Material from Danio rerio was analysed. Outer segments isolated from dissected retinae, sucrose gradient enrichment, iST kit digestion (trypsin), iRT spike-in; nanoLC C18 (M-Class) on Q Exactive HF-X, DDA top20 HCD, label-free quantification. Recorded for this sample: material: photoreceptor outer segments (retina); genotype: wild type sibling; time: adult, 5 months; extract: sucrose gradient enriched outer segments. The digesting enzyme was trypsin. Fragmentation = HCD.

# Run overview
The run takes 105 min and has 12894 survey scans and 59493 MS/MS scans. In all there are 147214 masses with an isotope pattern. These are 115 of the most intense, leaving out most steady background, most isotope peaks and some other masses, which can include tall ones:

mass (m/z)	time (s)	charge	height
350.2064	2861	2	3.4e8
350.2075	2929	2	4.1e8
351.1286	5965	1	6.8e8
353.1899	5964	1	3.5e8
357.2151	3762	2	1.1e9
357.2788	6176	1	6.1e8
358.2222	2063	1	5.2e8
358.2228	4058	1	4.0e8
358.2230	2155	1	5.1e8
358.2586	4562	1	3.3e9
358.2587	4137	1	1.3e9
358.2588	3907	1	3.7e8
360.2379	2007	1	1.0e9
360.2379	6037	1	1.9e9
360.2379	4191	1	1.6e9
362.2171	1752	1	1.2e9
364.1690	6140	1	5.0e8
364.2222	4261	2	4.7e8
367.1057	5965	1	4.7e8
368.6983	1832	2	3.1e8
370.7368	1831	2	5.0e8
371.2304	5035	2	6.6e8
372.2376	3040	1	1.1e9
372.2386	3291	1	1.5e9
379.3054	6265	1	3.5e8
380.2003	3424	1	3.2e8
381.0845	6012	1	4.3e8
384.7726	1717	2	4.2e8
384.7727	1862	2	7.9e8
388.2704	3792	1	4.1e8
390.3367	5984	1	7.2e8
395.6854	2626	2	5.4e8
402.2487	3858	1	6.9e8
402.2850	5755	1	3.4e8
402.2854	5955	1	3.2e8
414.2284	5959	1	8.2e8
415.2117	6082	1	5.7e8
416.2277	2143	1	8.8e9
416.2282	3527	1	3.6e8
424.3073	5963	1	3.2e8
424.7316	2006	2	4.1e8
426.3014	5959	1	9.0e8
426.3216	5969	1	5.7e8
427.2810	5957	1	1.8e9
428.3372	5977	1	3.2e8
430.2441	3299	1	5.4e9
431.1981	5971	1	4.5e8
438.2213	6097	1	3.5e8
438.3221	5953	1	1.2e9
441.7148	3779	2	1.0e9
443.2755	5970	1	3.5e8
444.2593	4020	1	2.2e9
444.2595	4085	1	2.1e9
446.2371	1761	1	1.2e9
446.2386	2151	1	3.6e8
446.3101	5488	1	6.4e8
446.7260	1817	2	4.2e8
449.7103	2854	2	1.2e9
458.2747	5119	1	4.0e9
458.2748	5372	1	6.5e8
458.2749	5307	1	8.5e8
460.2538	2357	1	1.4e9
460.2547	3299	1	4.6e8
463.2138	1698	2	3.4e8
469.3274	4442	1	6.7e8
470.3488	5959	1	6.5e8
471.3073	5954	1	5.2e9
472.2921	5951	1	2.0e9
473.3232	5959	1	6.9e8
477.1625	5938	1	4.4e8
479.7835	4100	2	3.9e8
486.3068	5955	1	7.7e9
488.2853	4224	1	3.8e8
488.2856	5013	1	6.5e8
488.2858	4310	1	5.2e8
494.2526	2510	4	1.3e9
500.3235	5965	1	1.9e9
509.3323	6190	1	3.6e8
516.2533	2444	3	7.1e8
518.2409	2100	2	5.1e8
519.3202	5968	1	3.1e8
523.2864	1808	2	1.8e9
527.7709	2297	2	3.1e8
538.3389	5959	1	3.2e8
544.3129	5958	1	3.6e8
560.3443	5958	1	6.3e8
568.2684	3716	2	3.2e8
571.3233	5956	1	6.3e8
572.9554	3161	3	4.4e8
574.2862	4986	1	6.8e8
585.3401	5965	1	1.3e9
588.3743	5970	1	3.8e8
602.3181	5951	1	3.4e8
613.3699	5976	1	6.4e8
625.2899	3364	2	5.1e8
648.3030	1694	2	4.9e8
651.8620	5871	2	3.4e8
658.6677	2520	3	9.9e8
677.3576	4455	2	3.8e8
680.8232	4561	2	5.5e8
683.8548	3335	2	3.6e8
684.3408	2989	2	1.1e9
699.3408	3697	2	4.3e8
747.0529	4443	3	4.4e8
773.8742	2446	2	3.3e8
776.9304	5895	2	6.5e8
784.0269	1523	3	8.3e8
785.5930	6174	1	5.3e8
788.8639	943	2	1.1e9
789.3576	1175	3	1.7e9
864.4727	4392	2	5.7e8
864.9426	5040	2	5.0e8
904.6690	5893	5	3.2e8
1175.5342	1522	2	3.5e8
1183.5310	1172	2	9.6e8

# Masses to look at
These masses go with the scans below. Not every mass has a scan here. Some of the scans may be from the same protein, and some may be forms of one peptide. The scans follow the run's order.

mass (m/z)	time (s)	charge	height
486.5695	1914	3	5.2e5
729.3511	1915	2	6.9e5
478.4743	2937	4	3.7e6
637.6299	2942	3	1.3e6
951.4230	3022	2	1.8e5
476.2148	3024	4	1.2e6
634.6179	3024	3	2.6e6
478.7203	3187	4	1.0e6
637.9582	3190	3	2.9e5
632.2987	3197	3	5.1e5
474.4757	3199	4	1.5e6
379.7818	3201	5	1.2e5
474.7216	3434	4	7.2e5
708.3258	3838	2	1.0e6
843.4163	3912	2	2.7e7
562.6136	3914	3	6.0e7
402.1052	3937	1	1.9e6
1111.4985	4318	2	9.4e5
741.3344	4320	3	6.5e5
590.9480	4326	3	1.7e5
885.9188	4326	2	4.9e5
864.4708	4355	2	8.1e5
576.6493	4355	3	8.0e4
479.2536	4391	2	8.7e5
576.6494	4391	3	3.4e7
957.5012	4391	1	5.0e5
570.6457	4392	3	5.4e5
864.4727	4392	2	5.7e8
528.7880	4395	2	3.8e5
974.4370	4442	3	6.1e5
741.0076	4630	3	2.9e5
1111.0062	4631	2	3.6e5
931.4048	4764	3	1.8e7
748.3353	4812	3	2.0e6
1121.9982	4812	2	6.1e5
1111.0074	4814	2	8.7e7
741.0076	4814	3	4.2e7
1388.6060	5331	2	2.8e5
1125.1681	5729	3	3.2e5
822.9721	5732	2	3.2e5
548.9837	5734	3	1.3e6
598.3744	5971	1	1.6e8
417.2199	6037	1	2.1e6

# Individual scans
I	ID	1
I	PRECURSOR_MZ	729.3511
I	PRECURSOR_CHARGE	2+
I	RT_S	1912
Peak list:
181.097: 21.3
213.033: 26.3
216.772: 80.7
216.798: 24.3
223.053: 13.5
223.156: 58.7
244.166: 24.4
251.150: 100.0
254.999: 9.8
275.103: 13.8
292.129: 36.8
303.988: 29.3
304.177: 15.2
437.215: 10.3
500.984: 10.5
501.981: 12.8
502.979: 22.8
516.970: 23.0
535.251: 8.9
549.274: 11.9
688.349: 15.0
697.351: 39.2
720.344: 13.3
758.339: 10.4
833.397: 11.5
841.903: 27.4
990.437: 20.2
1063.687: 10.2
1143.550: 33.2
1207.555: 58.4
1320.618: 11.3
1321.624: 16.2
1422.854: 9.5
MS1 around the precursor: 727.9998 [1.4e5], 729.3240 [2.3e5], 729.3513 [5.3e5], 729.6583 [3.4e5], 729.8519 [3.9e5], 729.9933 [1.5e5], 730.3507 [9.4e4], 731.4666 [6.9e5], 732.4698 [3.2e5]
Peak annotations:
223.156 a2
244.166 y2
251.150 b2
304.177 b3-H2O
437.215 b4
549.274 y5
697.351 p-CH4SO++
720.344 p-H2O++
1143.550 y11-CH4SO
1207.555 y11
Assignment: HLADTIEEGTM(ox)PK
Posterior probability: 0.90

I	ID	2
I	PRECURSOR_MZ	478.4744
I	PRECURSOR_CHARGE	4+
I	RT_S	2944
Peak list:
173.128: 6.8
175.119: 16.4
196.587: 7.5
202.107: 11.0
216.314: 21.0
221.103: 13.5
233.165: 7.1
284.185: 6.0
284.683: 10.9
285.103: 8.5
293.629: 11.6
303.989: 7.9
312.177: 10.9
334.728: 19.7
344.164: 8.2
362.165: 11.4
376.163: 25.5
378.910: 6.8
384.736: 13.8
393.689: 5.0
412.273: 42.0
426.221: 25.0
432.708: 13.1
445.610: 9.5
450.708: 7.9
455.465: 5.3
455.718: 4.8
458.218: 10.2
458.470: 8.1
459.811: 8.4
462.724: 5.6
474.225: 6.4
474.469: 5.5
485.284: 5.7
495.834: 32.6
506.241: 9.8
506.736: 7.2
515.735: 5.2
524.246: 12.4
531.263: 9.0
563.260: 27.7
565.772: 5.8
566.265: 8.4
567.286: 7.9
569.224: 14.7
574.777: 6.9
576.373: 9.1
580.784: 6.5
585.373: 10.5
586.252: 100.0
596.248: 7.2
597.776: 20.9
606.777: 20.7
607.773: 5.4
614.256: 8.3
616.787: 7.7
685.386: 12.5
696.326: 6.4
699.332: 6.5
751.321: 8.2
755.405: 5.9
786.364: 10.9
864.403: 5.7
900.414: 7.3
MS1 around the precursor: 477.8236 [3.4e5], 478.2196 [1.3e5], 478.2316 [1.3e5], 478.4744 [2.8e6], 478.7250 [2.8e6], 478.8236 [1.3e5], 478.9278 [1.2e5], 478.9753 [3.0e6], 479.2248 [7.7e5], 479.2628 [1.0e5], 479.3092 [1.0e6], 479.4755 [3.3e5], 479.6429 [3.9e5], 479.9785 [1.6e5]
Peak annotations:
175.119 y1
221.103 b2-CH4SO
285.103 b2
293.629 y4++
312.177 y2
376.163 b6++
393.689 y6++
426.221 y3
432.708 b7++
450.708 y7++
474.225 p-NH3++++
506.241 b8++
515.735 y8-NH3++
524.246 y8++
563.260 b9++
569.224 y4-NH3
580.784 y9++
586.252 y4
596.248 b5-H2O
597.776 b10-H2O++
606.777 b10++
614.256 b5
699.332 y5
751.321 b6
786.364 y6
864.403 b7
900.414 y7
Assignment: M(ox)HESLHLFNSIC(cam)NHR
Posterior probability: 0.99

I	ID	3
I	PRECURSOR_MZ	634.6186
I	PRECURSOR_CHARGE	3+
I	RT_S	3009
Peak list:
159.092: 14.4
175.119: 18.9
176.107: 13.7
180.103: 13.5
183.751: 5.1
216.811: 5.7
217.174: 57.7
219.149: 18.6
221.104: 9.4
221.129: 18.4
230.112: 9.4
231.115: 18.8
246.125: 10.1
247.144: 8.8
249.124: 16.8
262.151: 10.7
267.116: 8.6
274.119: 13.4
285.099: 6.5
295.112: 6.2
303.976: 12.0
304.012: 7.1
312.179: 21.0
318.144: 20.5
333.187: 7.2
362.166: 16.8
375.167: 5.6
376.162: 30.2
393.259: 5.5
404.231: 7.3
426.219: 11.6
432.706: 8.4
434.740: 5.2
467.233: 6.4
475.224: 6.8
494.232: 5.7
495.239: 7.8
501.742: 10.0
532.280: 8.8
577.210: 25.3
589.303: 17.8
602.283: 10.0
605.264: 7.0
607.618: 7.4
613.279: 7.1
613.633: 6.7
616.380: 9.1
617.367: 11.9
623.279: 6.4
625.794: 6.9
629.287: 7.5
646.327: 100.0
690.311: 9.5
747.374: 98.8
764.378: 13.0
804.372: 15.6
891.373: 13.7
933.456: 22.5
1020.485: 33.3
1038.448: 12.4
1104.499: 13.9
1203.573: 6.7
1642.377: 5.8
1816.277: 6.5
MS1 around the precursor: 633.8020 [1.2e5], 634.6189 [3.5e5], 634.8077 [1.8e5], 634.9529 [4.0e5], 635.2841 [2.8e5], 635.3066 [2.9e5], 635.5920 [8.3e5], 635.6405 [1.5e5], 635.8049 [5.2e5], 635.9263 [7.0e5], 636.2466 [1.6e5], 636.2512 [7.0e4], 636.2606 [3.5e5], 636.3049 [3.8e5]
Relative to scan 2, this peptide measures about 9.03 Da lighter. The peaks in common include that scan's b2, b6++, b7++, y1, y2 and y3. Shifted by that mass: that scan's y4 to 577.210, y5 to 690.311, y7 to 891.373.
Peak annotations:
175.119 y1
221.104 b2-CH4SO
285.099 b2
312.179 y2
376.162 b6++
426.219 y3
432.706 b7++
577.210 y4
690.311 y5
891.373 y7
1038.448 y8
Assignment: M(ox)HESLHLFNSIC(triox)NHR
Posterior probability: 0.90

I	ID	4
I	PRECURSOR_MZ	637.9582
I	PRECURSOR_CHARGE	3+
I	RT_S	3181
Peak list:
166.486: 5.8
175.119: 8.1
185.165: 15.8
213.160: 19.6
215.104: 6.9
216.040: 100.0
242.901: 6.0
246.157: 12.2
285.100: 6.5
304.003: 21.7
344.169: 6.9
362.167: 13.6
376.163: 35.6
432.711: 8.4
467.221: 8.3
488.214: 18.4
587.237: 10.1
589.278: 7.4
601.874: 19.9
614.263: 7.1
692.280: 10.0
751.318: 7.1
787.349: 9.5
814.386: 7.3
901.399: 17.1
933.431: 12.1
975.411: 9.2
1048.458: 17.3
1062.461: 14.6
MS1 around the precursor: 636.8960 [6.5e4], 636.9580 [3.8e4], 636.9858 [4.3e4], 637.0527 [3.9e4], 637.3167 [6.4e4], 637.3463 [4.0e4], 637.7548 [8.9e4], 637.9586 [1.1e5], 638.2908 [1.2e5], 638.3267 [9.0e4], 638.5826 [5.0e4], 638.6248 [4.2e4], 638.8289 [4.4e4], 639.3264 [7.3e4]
Compared with scan 2, this peptide measures about 0.98 Da heavier. Recurring here: that scan's b2, b5, b6, b6++, b7++ and y1. Moved by the same mass: that scan's y4 to 587.237, y6 to 787.349, y7 to 901.399.
Peak annotations:
175.119 y1
285.100 b2
376.163 b6++
432.711 b7++
587.237 y4
614.263 b5
751.318 b6
787.349 y6
814.386 y13++
901.399 y7
1048.458 y8
Assignment: M(ox)HESLHLFNSIC(cam)N(deam)HR
Posterior probability: 0.90

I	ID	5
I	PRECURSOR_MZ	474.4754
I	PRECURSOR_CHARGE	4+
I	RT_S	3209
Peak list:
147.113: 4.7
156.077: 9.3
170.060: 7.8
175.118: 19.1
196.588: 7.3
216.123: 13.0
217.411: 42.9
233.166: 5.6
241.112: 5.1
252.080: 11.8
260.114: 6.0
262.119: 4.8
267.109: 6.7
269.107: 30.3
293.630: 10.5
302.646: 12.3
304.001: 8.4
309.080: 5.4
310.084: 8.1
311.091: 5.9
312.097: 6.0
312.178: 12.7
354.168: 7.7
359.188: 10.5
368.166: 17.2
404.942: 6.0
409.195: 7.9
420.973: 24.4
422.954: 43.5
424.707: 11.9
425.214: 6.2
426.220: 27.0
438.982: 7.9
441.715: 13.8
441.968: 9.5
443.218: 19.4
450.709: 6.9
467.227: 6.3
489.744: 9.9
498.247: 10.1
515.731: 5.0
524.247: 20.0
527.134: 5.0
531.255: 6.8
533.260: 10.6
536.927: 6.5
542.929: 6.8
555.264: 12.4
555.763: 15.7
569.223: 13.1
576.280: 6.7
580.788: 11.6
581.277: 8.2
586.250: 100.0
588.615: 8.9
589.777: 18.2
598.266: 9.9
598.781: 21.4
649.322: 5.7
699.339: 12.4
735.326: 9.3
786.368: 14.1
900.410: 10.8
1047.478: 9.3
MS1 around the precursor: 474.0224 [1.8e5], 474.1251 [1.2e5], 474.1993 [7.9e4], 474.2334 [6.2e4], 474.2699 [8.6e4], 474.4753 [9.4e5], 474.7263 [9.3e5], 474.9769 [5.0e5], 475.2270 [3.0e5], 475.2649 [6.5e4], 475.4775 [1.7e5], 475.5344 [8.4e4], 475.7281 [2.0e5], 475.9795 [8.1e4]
Compared with scan 2, this peptide measures about 16.00 Da lighter. The peaks in common include that scan's y4, y4++, y5, y6, y7, y7++, y8++ and y9++. Moved by the same mass, divided by the ion's charge: scan 2's b2 to 269.107, b5 to 598.266, b6 to 735.326, b6++ to 368.166, b7++ to 424.707.
Peak annotations:
175.118 y1
241.112 a2
262.119 internal FN
267.109 internal HE
269.107 b2
293.630 y4++
312.178 y2
368.166 b6++
409.195 y3-NH3
424.707 b7++
426.220 y3
441.715 y14++++
441.968 y14++++ iso1
450.709 y7++
467.227 internal HESL
498.247 b8++
515.731 y8-NH3++
524.247 y8++
542.929 y13+++
555.264 b9++
555.763 b9++ iso1
569.223 y4-NH3
580.788 y9++
586.250 y4
588.615 y14+++
589.777 b10-H2O++
598.266 b5
598.781 b10++
649.322 y10++
699.339 y5
735.326 b6
786.368 y6
900.410 y7
1047.478 y8
Assignment: MHESLHLFNSIC(cam)NHR
Posterior probability: 0.99

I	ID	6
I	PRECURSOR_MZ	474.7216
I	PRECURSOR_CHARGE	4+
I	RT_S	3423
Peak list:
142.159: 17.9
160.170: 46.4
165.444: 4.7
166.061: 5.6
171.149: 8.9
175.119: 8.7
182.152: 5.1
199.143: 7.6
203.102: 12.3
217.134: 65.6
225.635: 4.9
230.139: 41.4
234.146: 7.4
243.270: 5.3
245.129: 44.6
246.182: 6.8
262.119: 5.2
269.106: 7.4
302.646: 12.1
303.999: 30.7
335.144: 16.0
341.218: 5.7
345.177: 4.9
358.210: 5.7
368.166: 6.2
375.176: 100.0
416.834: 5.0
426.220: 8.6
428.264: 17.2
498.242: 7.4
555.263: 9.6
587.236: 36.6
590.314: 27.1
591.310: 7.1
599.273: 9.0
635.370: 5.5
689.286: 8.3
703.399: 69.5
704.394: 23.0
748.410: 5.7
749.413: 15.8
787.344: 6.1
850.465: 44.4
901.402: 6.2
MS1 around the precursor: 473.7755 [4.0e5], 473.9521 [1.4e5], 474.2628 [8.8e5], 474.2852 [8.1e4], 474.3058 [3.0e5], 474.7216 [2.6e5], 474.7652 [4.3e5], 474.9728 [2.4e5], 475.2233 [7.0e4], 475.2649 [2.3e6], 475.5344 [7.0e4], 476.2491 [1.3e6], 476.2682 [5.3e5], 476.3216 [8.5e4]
Against scan 5, this peptide measures about 0.98 Da heavier. Shared peaks include that scan's b2, b6++, b8++, b9++ and y1. Moved by the same mass: that scan's y4 to 587.236, y6 to 787.344, y7 to 901.402.
Peak annotations:
175.119 y1
269.106 b2
368.166 b6++
498.242 b8++
555.263 b9++
587.236 y4
787.344 y6
901.402 y7
Assignment: MHESLHLFNSIC(cam)N(deam)HR
Posterior probability: 0.55
Runners-up: something else (confidence 0.45)

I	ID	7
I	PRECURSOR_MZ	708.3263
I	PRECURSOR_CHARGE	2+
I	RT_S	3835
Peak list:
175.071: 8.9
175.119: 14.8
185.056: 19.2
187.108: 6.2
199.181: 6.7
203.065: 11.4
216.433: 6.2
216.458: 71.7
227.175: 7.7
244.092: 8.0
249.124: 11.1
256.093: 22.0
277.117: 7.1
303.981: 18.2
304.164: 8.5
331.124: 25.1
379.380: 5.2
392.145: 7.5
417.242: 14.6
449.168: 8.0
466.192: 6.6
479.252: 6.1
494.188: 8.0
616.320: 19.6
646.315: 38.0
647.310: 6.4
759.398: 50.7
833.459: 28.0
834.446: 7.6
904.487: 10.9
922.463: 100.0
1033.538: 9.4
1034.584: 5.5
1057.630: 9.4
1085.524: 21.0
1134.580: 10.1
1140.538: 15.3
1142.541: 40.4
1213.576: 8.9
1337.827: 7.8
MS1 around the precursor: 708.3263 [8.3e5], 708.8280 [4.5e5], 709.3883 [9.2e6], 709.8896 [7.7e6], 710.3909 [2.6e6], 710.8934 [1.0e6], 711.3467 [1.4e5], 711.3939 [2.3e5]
Peak annotations:
175.071 a2
175.119 y1
185.056 b2-H2O
203.065 b2
256.093 b3-H2O
304.164 y2
331.124 b4
417.242 y3
466.192 a5
494.188 b5
646.315 y5
759.398 y6
922.463 y7
1085.524 y8
1142.541 y9
1213.576 y10
Assignment: DSAGYYLNDLER
Posterior probability: 0.99

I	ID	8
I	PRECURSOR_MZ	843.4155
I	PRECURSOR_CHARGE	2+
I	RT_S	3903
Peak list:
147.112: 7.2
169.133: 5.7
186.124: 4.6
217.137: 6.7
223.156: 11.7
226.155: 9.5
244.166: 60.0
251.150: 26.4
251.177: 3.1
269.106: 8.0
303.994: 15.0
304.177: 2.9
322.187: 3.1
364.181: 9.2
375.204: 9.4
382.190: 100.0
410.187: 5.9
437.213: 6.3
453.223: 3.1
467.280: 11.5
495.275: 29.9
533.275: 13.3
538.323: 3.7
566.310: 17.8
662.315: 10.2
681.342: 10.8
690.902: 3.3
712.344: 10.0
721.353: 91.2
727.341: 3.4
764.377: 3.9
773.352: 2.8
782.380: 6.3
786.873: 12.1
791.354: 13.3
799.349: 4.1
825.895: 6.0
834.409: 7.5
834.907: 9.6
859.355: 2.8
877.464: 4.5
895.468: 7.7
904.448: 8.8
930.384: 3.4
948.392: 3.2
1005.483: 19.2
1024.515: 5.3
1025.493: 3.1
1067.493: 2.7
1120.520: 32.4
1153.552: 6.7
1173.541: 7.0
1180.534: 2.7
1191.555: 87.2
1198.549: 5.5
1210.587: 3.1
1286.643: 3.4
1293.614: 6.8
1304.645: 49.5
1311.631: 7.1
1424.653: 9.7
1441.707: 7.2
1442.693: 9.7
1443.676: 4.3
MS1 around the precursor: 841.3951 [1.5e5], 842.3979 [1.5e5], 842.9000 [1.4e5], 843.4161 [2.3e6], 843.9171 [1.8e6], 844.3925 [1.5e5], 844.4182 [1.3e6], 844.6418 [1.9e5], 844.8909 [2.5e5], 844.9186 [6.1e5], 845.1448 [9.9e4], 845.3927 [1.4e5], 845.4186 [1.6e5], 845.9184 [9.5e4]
Peak annotations:
147.112 y1
217.137 a2
223.156 internal HL-CO
226.155 y2-H2O
244.166 y2
251.150 internal HL
269.106 internal MH
322.187 internal HLA
364.181 b3-H2O
375.204 y3
382.190 b3
437.213 internal HLAD
467.280 a4
495.275 b4
533.275 y5
566.310 b5
662.315 y6
681.342 b6
712.344 y13-H2O++
721.353 y13++
764.377 b7-H2O
773.352 y7-H2O
782.380 b7
786.873 y14++
791.354 y7
834.409 p-H2O++
834.907 p-NH3++
877.464 b8-H2O
895.468 b8
904.448 y8
1005.483 y9
1024.515 b9
1120.520 y10
1153.552 b10
1173.541 y11-H2O
1191.555 y11
1210.587 b11
1286.643 y12-H2O
1293.614 b12-H2O
1304.645 y12
1311.631 b12
1424.653 b13-H2O
1441.707 y13
1442.693 b13
Assignment: LMHLADTIEEGTMPK
Posterior probability: 0.99

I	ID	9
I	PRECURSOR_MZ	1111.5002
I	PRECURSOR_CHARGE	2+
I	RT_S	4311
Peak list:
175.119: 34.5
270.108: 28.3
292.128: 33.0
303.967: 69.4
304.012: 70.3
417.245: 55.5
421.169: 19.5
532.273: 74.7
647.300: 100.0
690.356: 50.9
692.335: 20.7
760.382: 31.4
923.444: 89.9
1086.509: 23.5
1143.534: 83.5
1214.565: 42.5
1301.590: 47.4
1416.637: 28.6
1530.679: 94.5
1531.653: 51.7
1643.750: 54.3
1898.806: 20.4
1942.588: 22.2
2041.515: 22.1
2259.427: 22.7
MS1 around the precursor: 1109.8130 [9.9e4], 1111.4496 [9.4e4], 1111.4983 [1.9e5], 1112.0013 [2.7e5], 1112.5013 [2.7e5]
Peak annotations:
175.119 y1
270.108 b3-H2O
292.128 internal YQ
417.245 y3
421.169 internal EYQ
532.273 y4
647.300 y5
760.382 y6
923.444 y7
1086.509 y8
1143.534 y9
1214.565 y10
1301.590 y11
1416.637 y12
1530.679 y13
1643.750 y14
Assignment: ASEYQLNDSAGYYLN(deam)DLER
Posterior probability: 0.99

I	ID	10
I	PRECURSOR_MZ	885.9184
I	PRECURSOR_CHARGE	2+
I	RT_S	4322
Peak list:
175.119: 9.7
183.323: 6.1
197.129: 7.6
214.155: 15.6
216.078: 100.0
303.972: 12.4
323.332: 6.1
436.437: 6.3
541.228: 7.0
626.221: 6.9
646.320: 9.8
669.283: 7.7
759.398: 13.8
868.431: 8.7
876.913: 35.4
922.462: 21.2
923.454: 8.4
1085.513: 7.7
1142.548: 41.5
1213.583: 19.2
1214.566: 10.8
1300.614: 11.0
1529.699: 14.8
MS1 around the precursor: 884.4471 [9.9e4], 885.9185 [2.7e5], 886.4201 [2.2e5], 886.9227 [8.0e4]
Relative to scan 7, the neutral mass is about 355.18 Da heavier. The peaks in common include scan 7's y1, y5, y6, y7, y9 and y10.
Peak annotations:
175.119 y1
214.155 a2
541.228 b5-NH3
646.320 y5
669.283 b7-NH3
759.398 y6
876.913 p-H2O++
922.462 y7
1142.548 y9
1213.583 y10
1300.614 y11
1529.699 y13
Assignment: QLNDSAGYYLNDLER
Posterior probability: 0.99

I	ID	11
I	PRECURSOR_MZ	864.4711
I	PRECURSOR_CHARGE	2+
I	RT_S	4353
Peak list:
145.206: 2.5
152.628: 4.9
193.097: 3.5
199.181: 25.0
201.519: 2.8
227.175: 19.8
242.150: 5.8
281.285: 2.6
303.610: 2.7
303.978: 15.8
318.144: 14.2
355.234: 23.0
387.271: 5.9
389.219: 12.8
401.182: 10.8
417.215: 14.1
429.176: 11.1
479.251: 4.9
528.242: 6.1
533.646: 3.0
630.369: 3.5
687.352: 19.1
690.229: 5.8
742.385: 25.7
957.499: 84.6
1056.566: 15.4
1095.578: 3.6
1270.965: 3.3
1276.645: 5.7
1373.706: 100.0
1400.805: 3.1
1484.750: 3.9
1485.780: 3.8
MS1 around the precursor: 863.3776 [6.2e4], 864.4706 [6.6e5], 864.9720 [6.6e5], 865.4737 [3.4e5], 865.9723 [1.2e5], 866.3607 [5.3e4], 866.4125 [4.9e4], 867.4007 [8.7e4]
Peak annotations:
199.181 a2
227.175 b2
242.150 internal IQ
318.144 internal PGY
355.234 b3
387.271 y3
417.215 internal PGYV
479.251 y8++
687.352 y12++
957.499 y8
1056.566 y9
1276.645 y11
1373.706 y12
1484.750 y13-NH3
Assignment: LIQPGYVPTEQDVLR
Posterior probability: 0.99

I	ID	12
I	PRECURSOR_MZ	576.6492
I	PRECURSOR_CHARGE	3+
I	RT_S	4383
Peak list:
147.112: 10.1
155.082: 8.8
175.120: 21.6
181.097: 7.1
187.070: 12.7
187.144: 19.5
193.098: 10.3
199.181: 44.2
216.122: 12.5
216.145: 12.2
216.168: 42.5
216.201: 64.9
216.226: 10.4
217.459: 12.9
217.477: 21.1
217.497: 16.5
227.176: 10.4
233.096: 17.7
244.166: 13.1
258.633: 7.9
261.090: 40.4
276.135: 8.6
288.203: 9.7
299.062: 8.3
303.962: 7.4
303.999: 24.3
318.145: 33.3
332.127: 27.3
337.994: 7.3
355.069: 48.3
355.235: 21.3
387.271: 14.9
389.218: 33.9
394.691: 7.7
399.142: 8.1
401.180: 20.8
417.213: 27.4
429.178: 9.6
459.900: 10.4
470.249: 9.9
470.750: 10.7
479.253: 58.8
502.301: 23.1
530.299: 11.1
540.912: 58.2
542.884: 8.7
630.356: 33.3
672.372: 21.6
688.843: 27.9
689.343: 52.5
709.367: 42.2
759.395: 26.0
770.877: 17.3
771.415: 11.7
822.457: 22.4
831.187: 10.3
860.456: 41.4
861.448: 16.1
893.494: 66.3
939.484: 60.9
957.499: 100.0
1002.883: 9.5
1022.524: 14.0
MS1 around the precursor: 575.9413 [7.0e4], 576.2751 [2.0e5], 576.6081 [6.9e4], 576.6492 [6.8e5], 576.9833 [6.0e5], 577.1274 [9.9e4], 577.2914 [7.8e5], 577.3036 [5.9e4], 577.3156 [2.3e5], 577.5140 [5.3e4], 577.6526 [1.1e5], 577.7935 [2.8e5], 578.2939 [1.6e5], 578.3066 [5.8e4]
Same neutral mass as scan 11, at another charge. Shared peaks include that scan's b2, b3, y3, y8 and y8++.
Peak annotations:
175.120 y1
199.181 a2
227.176 b2
288.203 y2
318.145 internal PGY
355.235 b3
387.271 y3
417.213 internal PGYV
470.249 y8-H2O++
470.750 y8-H2O++ iso1
479.253 y8++
502.301 y4
630.356 y5
672.372 b6
759.395 y6
860.456 y7
939.484 y8-H2O
957.499 y8
Assignment: LIQPGYVPTEQDVLR
Posterior probability: 0.99
Likely interfering peptide: MEALGQFVMK [z=2] - y1 147.112, b2 261.090, b3 332.127, y6 709.367, y7 822.457, y8 893.494

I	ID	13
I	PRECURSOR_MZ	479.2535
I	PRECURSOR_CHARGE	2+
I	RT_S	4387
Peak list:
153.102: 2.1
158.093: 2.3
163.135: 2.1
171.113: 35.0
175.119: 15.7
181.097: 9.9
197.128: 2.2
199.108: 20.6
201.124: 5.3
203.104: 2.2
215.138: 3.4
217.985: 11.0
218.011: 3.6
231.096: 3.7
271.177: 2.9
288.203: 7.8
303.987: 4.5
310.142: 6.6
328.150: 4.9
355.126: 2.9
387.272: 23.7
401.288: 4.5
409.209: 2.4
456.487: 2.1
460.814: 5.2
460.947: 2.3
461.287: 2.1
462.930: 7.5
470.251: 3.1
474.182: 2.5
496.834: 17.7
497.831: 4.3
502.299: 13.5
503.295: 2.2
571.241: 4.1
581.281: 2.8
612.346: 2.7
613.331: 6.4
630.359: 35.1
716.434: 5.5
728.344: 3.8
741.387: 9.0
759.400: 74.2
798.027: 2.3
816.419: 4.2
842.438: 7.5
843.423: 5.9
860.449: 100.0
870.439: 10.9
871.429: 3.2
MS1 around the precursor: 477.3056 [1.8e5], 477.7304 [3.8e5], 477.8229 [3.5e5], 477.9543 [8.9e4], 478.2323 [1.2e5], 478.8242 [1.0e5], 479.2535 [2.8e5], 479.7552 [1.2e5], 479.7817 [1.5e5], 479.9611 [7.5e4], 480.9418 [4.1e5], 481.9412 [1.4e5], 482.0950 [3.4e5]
Against scan 12, the neutral mass is about 770.43 Da lighter. The two peak together, so the shorter may have broken off the longer in the ion source. Recurring here: scan 12's y1, y2, y3, y4, y5, y6 and y7.
Peak annotations:
158.093 y1-NH3
171.113 a2
175.119 y1
181.097 b2-H2O
199.108 b2
203.104 internal TE-CO
231.096 internal TE
271.177 y2-NH3
288.203 y2
310.142 b3-H2O
328.150 b3
387.272 y3
470.251 p-H2O++
474.182 internal TEQD
502.299 y4
571.241 b5
612.346 y5-H2O
613.331 y5-NH3
630.359 y5
741.387 y6-H2O
759.400 y6
842.438 y7-H2O
843.423 y7-NH3
860.449 y7
Assignment: PTEQDVLR
Posterior probability: 0.99

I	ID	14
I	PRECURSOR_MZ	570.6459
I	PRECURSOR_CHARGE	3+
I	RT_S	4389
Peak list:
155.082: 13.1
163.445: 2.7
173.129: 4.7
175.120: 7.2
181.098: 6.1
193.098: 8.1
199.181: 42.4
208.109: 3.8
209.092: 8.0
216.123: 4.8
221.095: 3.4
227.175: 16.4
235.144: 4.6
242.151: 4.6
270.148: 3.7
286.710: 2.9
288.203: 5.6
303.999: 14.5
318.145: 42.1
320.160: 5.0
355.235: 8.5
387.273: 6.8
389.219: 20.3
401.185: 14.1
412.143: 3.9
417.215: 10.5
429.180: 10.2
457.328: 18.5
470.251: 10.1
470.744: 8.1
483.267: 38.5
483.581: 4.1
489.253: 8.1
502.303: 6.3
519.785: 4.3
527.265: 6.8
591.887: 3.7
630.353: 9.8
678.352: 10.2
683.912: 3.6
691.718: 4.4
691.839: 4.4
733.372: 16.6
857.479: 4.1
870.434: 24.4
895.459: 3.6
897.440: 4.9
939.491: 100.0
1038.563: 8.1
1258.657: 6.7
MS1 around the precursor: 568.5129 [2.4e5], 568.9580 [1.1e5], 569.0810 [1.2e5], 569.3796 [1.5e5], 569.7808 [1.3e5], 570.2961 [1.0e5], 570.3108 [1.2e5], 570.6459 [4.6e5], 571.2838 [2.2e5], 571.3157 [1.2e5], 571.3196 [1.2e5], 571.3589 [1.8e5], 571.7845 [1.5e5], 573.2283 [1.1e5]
Compared with scan 12, this peptide measures about 18.01 Da lighter. Recurring here: that scan's b2, b3, y1, y2, y3, y4 and y5. Shifted by that mass, divided by the ion's charge: scan 12's y8 to 939.491, y8++ to 470.251.
Peak annotations:
155.082 internal PG
175.120 y1
181.098 internal PT(-h2o)
193.098 internal GY-CO
199.181 a2
221.095 internal GY
227.175 b2
242.151 internal IQ
288.203 y2
318.145 internal PGY
320.160 internal GYV
355.235 b3
387.273 y3
417.215 internal PGYV
470.251 y8++
502.303 y4
519.785 y9++
630.353 y5
678.352 y12++
733.372 y13-H2O++
939.491 y8
1038.563 y9
1258.657 y11
Assignment: LIQPGYVPT(-h2o)EQDVLR
Posterior probability: 0.55
Runners-up: LIQPGYVPTE(-h2o)QDVLR (confidence 0.30)
The doubt is over which residue is modified.

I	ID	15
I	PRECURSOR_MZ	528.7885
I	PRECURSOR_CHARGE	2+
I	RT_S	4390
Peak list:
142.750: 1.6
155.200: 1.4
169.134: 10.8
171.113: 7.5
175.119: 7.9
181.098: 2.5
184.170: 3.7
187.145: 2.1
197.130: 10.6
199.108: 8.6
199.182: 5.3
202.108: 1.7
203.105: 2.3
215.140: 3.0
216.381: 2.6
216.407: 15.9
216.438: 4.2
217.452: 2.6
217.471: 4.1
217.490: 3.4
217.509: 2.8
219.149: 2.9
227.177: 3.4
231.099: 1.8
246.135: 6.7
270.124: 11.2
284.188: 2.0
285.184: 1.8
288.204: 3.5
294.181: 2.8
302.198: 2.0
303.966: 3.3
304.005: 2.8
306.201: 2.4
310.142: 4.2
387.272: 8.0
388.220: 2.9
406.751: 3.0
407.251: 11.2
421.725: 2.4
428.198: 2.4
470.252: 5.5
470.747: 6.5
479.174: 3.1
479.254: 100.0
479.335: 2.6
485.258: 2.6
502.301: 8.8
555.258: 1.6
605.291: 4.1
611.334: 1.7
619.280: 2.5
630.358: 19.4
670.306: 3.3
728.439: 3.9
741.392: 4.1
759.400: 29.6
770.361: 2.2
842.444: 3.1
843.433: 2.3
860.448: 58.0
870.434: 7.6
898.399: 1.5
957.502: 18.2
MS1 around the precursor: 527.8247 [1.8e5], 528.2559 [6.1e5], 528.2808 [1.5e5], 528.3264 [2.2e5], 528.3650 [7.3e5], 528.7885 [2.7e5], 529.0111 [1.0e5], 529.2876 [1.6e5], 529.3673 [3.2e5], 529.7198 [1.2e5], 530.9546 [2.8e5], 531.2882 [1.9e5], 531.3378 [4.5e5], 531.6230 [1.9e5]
Relative to scan 13, the neutral mass is about 99.07 Da heavier. Recurring here: that scan's y1, y2, y3, y4, y5, y6 and y7. Shifted by that mass: that scan's b5 to 670.306 (b6 here).
Peak annotations:
169.134 a2
171.113 internal PT-CO
175.119 y1
181.098 internal PT-H2O
197.130 b2
199.108 internal PT
231.099 internal TE
288.204 y2
387.272 y3
421.725 y7-H2O++
470.252 y8-H2O++
479.254 y8++
502.301 y4
630.358 y5
670.306 b6
741.392 y6-H2O
759.400 y6
842.444 y7-H2O
860.448 y7
957.502 y8
Assignment: VPTEQDVLR
Posterior probability: 0.99

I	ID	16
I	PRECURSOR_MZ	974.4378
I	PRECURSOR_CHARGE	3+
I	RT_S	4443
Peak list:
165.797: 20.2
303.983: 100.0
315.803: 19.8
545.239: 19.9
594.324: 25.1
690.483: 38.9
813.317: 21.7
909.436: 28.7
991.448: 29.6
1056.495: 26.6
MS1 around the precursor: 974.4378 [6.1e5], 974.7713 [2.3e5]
Peak annotations:
594.324 y5
909.436 y8
991.448 b8
1056.495 y9
Assignment: KAHLSM(ox)C(cam)FPEYDGPNTFEDAGNYIK as its M+1 isotope
Posterior probability: 0.60
Runners-up: something else (confidence 0.40)

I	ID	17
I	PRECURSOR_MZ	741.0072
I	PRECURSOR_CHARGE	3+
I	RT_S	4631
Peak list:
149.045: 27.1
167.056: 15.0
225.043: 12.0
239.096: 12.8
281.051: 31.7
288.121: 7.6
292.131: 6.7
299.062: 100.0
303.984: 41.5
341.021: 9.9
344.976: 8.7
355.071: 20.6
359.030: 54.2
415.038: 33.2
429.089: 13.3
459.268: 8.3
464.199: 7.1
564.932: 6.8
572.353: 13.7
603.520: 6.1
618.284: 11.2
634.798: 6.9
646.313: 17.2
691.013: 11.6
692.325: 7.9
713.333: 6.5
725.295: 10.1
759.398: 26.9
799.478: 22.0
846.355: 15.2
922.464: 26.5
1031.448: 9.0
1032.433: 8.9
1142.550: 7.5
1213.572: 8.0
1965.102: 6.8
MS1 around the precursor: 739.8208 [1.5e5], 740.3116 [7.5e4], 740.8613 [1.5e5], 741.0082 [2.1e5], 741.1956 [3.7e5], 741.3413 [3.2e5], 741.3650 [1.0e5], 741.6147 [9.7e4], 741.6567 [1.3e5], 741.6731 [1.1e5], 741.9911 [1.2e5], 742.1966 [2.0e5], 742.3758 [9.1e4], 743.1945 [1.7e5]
Against scan 9, this peptide measures about 0.99 Da lighter. Shifted by that mass: scan 9's y5 to 646.313, y6 to 759.398, y7 to 922.464, y9 to 1142.550, y10 to 1213.572.
Peak annotations:
288.121 b3
646.313 y5
692.325 b6
759.398 y6
922.464 y7
1142.550 y9
1213.572 y10
Assignment: ASEYQLNDSAGYYLNDLER
Posterior probability: 0.90

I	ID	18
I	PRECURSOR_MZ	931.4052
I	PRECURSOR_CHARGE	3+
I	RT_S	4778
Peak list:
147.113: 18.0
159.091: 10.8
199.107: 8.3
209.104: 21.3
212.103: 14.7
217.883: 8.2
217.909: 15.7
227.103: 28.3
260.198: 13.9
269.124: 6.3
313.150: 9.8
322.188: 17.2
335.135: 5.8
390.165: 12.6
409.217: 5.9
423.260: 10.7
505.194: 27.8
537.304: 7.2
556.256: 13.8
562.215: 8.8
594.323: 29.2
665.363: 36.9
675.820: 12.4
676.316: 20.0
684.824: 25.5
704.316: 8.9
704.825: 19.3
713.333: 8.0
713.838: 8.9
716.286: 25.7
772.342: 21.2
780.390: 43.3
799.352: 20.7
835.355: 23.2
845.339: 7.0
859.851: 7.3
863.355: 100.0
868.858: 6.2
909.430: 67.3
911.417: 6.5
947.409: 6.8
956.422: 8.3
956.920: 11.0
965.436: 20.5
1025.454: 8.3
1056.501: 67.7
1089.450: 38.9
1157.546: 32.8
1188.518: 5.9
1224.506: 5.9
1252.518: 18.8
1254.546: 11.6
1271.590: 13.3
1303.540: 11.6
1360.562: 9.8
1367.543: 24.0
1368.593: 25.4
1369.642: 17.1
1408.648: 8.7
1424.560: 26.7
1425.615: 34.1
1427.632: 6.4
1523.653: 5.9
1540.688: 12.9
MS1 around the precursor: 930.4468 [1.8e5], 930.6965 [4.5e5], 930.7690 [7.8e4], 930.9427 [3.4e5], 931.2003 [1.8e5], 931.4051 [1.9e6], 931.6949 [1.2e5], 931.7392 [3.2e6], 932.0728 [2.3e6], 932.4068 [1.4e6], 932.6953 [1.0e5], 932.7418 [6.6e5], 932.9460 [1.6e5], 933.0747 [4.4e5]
Peak annotations:
147.113 y1
199.107 internal PE-CO
209.104 b2
212.103 internal PN
227.103 internal PE
260.198 y2
269.124 internal GPN
313.150 internal PNT
322.188 b3
335.135 internal GNY
390.165 internal PEY
409.217 b4
423.260 y3
505.194 internal PEYD
537.304 y4
556.256 b5
562.215 internal PEYDG
594.323 y5
665.363 y6
675.820 y12-H2O++
676.316 y12-NH3++
684.824 y12++
704.825 y13-NH3++
713.333 y13++
713.838 y13++ iso1
716.286 b6
780.390 y7
799.352 b7-CH4SO
835.355 a7
845.339 b7-H2O
859.851 b15-H2O++
863.355 b7
868.858 b15++
909.430 y8
956.422 y17-H2O++
956.920 y17-NH3++
965.436 y17++
1025.454 b9-CH4SO
1056.501 y9
1089.450 b9
1157.546 y10
1188.518 b10-CH4SO
1252.518 b10
1271.590 y11
1303.540 b11-CH4SO
1360.562 b12-CH4SO
1367.543 b11
1408.648 y13-NH3
1424.560 b12
1523.653 y14-NH3
1540.688 y14
Assignment: AHLSM(ox)C(cam)FPEYDGPNTFEDAGNYIK
Posterior probability: 0.99

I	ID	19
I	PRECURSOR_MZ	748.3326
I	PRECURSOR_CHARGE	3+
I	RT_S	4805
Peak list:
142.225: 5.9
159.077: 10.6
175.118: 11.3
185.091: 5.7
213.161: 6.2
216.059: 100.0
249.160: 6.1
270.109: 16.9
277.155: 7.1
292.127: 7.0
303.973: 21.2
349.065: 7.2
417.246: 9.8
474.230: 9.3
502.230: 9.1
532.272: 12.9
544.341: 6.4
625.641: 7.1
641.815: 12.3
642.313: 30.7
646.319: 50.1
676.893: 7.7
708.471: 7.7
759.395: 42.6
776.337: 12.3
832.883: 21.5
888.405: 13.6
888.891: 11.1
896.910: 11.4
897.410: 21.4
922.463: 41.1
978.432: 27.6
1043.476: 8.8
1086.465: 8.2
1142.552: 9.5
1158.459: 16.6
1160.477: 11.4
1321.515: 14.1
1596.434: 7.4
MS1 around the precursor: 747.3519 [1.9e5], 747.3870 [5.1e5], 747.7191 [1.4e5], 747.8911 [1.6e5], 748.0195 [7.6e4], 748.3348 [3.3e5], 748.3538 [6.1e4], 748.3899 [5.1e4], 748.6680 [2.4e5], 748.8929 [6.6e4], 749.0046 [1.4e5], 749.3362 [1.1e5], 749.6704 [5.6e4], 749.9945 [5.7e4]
Compared with scan 17, this peptide measures about 21.98 Da heavier. Recurring here: that scan's y5, y6, y7 and y9.
Peak annotations:
159.077 b2
175.118 y1
249.160 internal YL-CO
270.109 b3-H2O
277.155 internal YL
292.127 internal YQ
417.246 y3
532.272 y4
641.815 y11-H2O++
646.319 y5
759.395 y6
776.337 y13++
832.883 y14++
888.405 y15-NH3++
896.910 y15++
897.410 y15++ iso1
922.463 y7
978.432 y16++
1086.465 y18++
1142.552 y9
1158.459 b11
1321.515 b12
Assignment: ASEYQLNDSAGYYLNDLER and a sodium ion in place of a proton (+21.982 Da), position not fixed by the fragments
Posterior probability: 0.90

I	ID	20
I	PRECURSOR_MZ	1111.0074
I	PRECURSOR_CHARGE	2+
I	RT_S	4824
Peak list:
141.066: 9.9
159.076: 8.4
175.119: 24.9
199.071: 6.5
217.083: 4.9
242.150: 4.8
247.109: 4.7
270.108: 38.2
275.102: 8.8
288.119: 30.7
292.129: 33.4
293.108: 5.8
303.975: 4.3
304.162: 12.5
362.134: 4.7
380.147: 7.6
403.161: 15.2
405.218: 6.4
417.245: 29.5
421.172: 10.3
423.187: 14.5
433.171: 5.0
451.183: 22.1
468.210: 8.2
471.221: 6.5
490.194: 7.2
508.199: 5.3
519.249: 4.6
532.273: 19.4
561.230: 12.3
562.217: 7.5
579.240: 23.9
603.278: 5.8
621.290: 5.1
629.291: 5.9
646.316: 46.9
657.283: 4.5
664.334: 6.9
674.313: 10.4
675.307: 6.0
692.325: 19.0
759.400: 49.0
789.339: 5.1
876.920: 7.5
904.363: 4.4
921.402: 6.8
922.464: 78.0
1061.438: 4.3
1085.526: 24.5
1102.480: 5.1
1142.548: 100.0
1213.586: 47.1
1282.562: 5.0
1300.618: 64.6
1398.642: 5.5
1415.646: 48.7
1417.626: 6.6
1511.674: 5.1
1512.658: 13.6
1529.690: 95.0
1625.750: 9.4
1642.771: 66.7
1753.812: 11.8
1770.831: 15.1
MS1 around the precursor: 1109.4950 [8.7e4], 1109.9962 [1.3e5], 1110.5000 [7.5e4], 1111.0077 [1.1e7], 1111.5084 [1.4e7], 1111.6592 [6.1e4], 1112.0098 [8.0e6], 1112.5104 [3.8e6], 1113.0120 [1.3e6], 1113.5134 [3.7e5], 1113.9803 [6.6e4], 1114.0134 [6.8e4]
Same neutral mass as scan 17, at another charge, but 3 min later. Recurring here: that scan's b3, b6, y5, y6, y7, y9 and y10.
Peak annotations:
141.066 b2-H2O
159.076 b2
175.119 y1
199.071 internal SE-H2O
217.083 internal SE
242.150 internal QL
270.108 b3-H2O
288.119 b3
292.129 internal YQ
304.162 y2
362.134 internal SEY-H2O
380.147 internal SEY
403.161 internal EYQ-H2O
417.245 y3
421.172 internal EYQ
423.187 a4
433.171 b4-H2O
451.183 b4
471.221 internal QLND
532.273 y4
561.230 b5-H2O
562.217 b5-NH3
579.240 b5
629.291 y5-NH3
646.316 y5
664.334 a6
674.313 b6-H2O
692.325 b6
759.400 y6
789.339 b7-NH3
876.920 y15-H2O++
904.363 b8-NH3
921.402 b8
922.464 y7
1085.526 y8
1142.548 y9
1213.586 y10
1300.618 y11
1415.646 y12
1511.674 y13-H2O
1512.658 y13-NH3
1529.690 y13
1625.750 y14-NH3
1642.771 y14
1753.812 y15-NH3
1770.831 y15
Assignment: ASEYQLNDSAGYYLNDLER
Posterior probability: 0.99

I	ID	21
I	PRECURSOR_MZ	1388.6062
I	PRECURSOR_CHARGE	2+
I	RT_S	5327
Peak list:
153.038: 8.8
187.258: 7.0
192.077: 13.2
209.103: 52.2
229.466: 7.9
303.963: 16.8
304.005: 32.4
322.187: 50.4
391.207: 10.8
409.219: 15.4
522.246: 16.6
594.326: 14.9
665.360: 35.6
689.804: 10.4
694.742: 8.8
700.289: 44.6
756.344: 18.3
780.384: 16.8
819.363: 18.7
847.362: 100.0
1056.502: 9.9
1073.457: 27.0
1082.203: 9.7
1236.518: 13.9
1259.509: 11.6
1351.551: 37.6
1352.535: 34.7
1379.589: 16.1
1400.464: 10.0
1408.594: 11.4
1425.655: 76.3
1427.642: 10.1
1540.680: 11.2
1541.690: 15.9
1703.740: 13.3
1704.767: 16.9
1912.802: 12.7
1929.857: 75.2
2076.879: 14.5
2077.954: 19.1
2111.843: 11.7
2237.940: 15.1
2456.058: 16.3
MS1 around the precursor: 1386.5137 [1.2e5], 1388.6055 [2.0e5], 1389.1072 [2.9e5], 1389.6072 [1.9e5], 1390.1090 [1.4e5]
Against scan 18, this peptide measures about 16.00 Da lighter. The peaks in common include that scan's b2, b3, b4, y5, y6, y7, y9 and y14. Shifted by that mass: that scan's b6 to 700.289, b7 to 847.362, b9 to 1073.457, b10 to 1236.518, b11 to 1351.551.
Peak annotations:
209.103 b2
322.187 b3
391.207 b4-H2O
409.219 b4
522.246 b5-H2O
594.326 y5
665.360 y6
700.289 b6
780.384 y7
819.363 a7
847.362 b7
1056.502 y9
1073.457 b9
1236.518 b10
1351.551 b11
1379.589 p-H2O++
1408.594 b12
1425.655 y13
1540.680 y14
1541.690 y14 iso1
1703.740 y15
1912.802 y17-NH3
1929.857 y17
2076.879 y18
2111.843 b18
Assignment: AHLSMC(cam)FPEYDGPNTFEDAGNYIK
Posterior probability: 0.99

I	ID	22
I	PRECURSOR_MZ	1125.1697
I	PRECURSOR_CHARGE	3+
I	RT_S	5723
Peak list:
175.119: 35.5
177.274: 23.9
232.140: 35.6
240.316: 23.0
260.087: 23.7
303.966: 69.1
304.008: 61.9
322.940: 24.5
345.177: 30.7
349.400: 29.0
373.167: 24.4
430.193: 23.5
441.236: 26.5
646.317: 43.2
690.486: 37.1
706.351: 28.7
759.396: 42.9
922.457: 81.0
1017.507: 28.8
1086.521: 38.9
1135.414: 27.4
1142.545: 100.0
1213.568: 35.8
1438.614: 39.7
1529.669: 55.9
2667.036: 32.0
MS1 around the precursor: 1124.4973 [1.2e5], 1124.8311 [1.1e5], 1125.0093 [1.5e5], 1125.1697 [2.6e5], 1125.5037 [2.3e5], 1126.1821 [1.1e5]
Peak annotations:
175.119 y1
260.087 b3
345.177 a4
373.167 b4
430.193 internal LNDS
646.317 y5
759.396 y6
922.457 y7
1142.545 y9
1213.568 y10
1529.669 y13
Assignment: DSGIQAC(cam)FDRASEYQLNDSAGYYLNDLER as its M+3 isotope
Posterior probability: 0.80
Runners-up: something else (confidence 0.20)

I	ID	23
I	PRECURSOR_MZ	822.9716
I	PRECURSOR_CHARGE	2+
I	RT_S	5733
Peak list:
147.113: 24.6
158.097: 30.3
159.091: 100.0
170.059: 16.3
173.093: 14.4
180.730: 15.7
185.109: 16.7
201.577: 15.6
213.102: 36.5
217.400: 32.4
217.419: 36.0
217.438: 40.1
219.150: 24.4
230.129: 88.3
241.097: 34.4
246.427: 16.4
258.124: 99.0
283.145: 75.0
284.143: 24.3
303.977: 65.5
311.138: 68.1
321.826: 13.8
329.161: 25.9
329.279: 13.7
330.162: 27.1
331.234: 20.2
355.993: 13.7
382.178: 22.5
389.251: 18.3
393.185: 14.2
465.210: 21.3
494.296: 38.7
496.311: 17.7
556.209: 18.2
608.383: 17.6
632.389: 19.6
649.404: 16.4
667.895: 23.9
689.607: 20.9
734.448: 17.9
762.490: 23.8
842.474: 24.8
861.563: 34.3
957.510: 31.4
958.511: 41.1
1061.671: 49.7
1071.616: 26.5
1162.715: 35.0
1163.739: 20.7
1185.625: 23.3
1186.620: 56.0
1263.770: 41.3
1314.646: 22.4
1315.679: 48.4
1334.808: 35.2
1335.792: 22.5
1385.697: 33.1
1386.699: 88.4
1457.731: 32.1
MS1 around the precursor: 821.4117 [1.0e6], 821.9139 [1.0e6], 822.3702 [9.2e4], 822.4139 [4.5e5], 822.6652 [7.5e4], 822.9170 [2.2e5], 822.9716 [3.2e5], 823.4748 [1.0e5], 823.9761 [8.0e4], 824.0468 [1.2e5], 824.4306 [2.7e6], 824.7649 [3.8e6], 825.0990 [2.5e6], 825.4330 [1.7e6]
Peak annotations:
147.113 y1
283.145 a2
311.138 b2
382.178 b3
389.251 y3
465.210 b4-H2O
632.389 y11++
649.404 y5
762.490 y6
861.563 y7
1061.671 y9
1162.715 y10
1263.770 y11
1334.808 y12
Assignment: YFATTSIVLFLNKK
Posterior probability: 0.99

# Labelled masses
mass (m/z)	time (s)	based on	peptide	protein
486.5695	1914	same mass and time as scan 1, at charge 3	HLADTIEEGTM(ox)PK	gnat1
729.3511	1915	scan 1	HLADTIEEGTM(ox)PK	gnat1
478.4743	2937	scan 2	M(ox)HESLHLFNSIC(cam)NHR	gnat1
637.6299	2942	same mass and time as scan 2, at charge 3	M(ox)HESLHLFNSIC(cam)NHR	gnat1
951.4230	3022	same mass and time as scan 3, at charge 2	M(ox)HESLHLFNSIC(triox)NHR	gnat1
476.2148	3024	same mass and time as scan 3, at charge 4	M(ox)HESLHLFNSIC(triox)NHR	gnat1
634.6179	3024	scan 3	M(ox)HESLHLFNSIC(triox)NHR	gnat1
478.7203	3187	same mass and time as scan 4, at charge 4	M(ox)HESLHLFNSIC(cam)N(deam)HR	gnat1
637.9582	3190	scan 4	M(ox)HESLHLFNSIC(cam)N(deam)HR	gnat1
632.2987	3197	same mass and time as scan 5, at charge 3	MHESLHLFNSIC(cam)NHR	gnat1
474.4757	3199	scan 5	MHESLHLFNSIC(cam)NHR	gnat1
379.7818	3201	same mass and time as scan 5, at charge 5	MHESLHLFNSIC(cam)NHR	gnat1
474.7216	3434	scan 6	MHESLHLFNSIC(cam)N(deam)HR (uncertain)	gnat1, if the peptide is right
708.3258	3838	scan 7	DSAGYYLNDLER	gnat1
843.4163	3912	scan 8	LMHLADTIEEGTMPK	gnat1
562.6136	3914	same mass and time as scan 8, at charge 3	LMHLADTIEEGTMPK	gnat1
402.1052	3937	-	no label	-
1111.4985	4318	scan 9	ASEYQLNDSAGYYLN(deam)DLER	gnat1
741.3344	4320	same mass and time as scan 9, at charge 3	ASEYQLNDSAGYYLN(deam)DLER	gnat1
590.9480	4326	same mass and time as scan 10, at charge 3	QLNDSAGYYLNDLER	gnat1
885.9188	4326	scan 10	QLNDSAGYYLNDLER	gnat1
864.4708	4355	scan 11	LIQPGYVPTEQDVLR	gnat1
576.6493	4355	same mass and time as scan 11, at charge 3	LIQPGYVPTEQDVLR	gnat1
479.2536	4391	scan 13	PTEQDVLR	gnat1
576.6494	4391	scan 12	LIQPGYVPTEQDVLR	gnat1
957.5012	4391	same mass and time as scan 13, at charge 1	PTEQDVLR	gnat1
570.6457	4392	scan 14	LIQPGYVPT(-h2o)EQDVLR (site uncertain)	gnat1
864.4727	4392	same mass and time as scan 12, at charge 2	LIQPGYVPTEQDVLR	gnat1
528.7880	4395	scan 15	VPTEQDVLR	gnat1
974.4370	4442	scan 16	KAHLSM(ox)C(cam)FPEYDGPNTFEDAGNYIK as its M+1 isotope (uncertain)	gnat1, if the peptide is right
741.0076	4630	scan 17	ASEYQLNDSAGYYLNDLER	gnat1
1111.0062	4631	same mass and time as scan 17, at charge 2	ASEYQLNDSAGYYLNDLER	gnat1
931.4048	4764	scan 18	AHLSM(ox)C(cam)FPEYDGPNTFEDAGNYIK	gnat1
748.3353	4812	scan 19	ASEYQLNDSAGYYLNDLER + a sodium ion in place of a proton (+21.982 Da) (site open)	gnat1
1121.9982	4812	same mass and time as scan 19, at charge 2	ASEYQLNDSAGYYLNDLER with a sodium ion in place of a proton (+21.982 Da) (unlocalised)	gnat1
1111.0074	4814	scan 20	ASEYQLNDSAGYYLNDLER	gnat1
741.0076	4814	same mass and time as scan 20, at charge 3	ASEYQLNDSAGYYLNDLER	gnat1
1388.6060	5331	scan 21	AHLSMC(cam)FPEYDGPNTFEDAGNYIK	gnat1
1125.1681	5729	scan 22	DSGIQAC(cam)FDRASEYQLNDSAGYYLNDLER as its M+3 isotope (uncertain)	gnat1, if the peptide is right
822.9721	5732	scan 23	YFATTSIVLFLNKK	gnat1
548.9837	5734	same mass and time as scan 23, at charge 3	YFATTSIVLFLNKK	gnat1
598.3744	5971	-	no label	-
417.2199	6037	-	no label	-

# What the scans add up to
- Scans 1, 2, 3, 4, 5, 7, 8, 9, 10, 11, 12, 13, 14, 15, 17, 18, 19, 20, 21 and 23: 11 peptides of Guanine nucleotide-binding protein (G protein), alpha transducing activity polypeptide 1 (gnat1, Q90WX6). These scans cover residues 103-117, 139-172, 239-267 and 277-300 of its 350 residues. Scans 6, 16 and 22 may belong here too.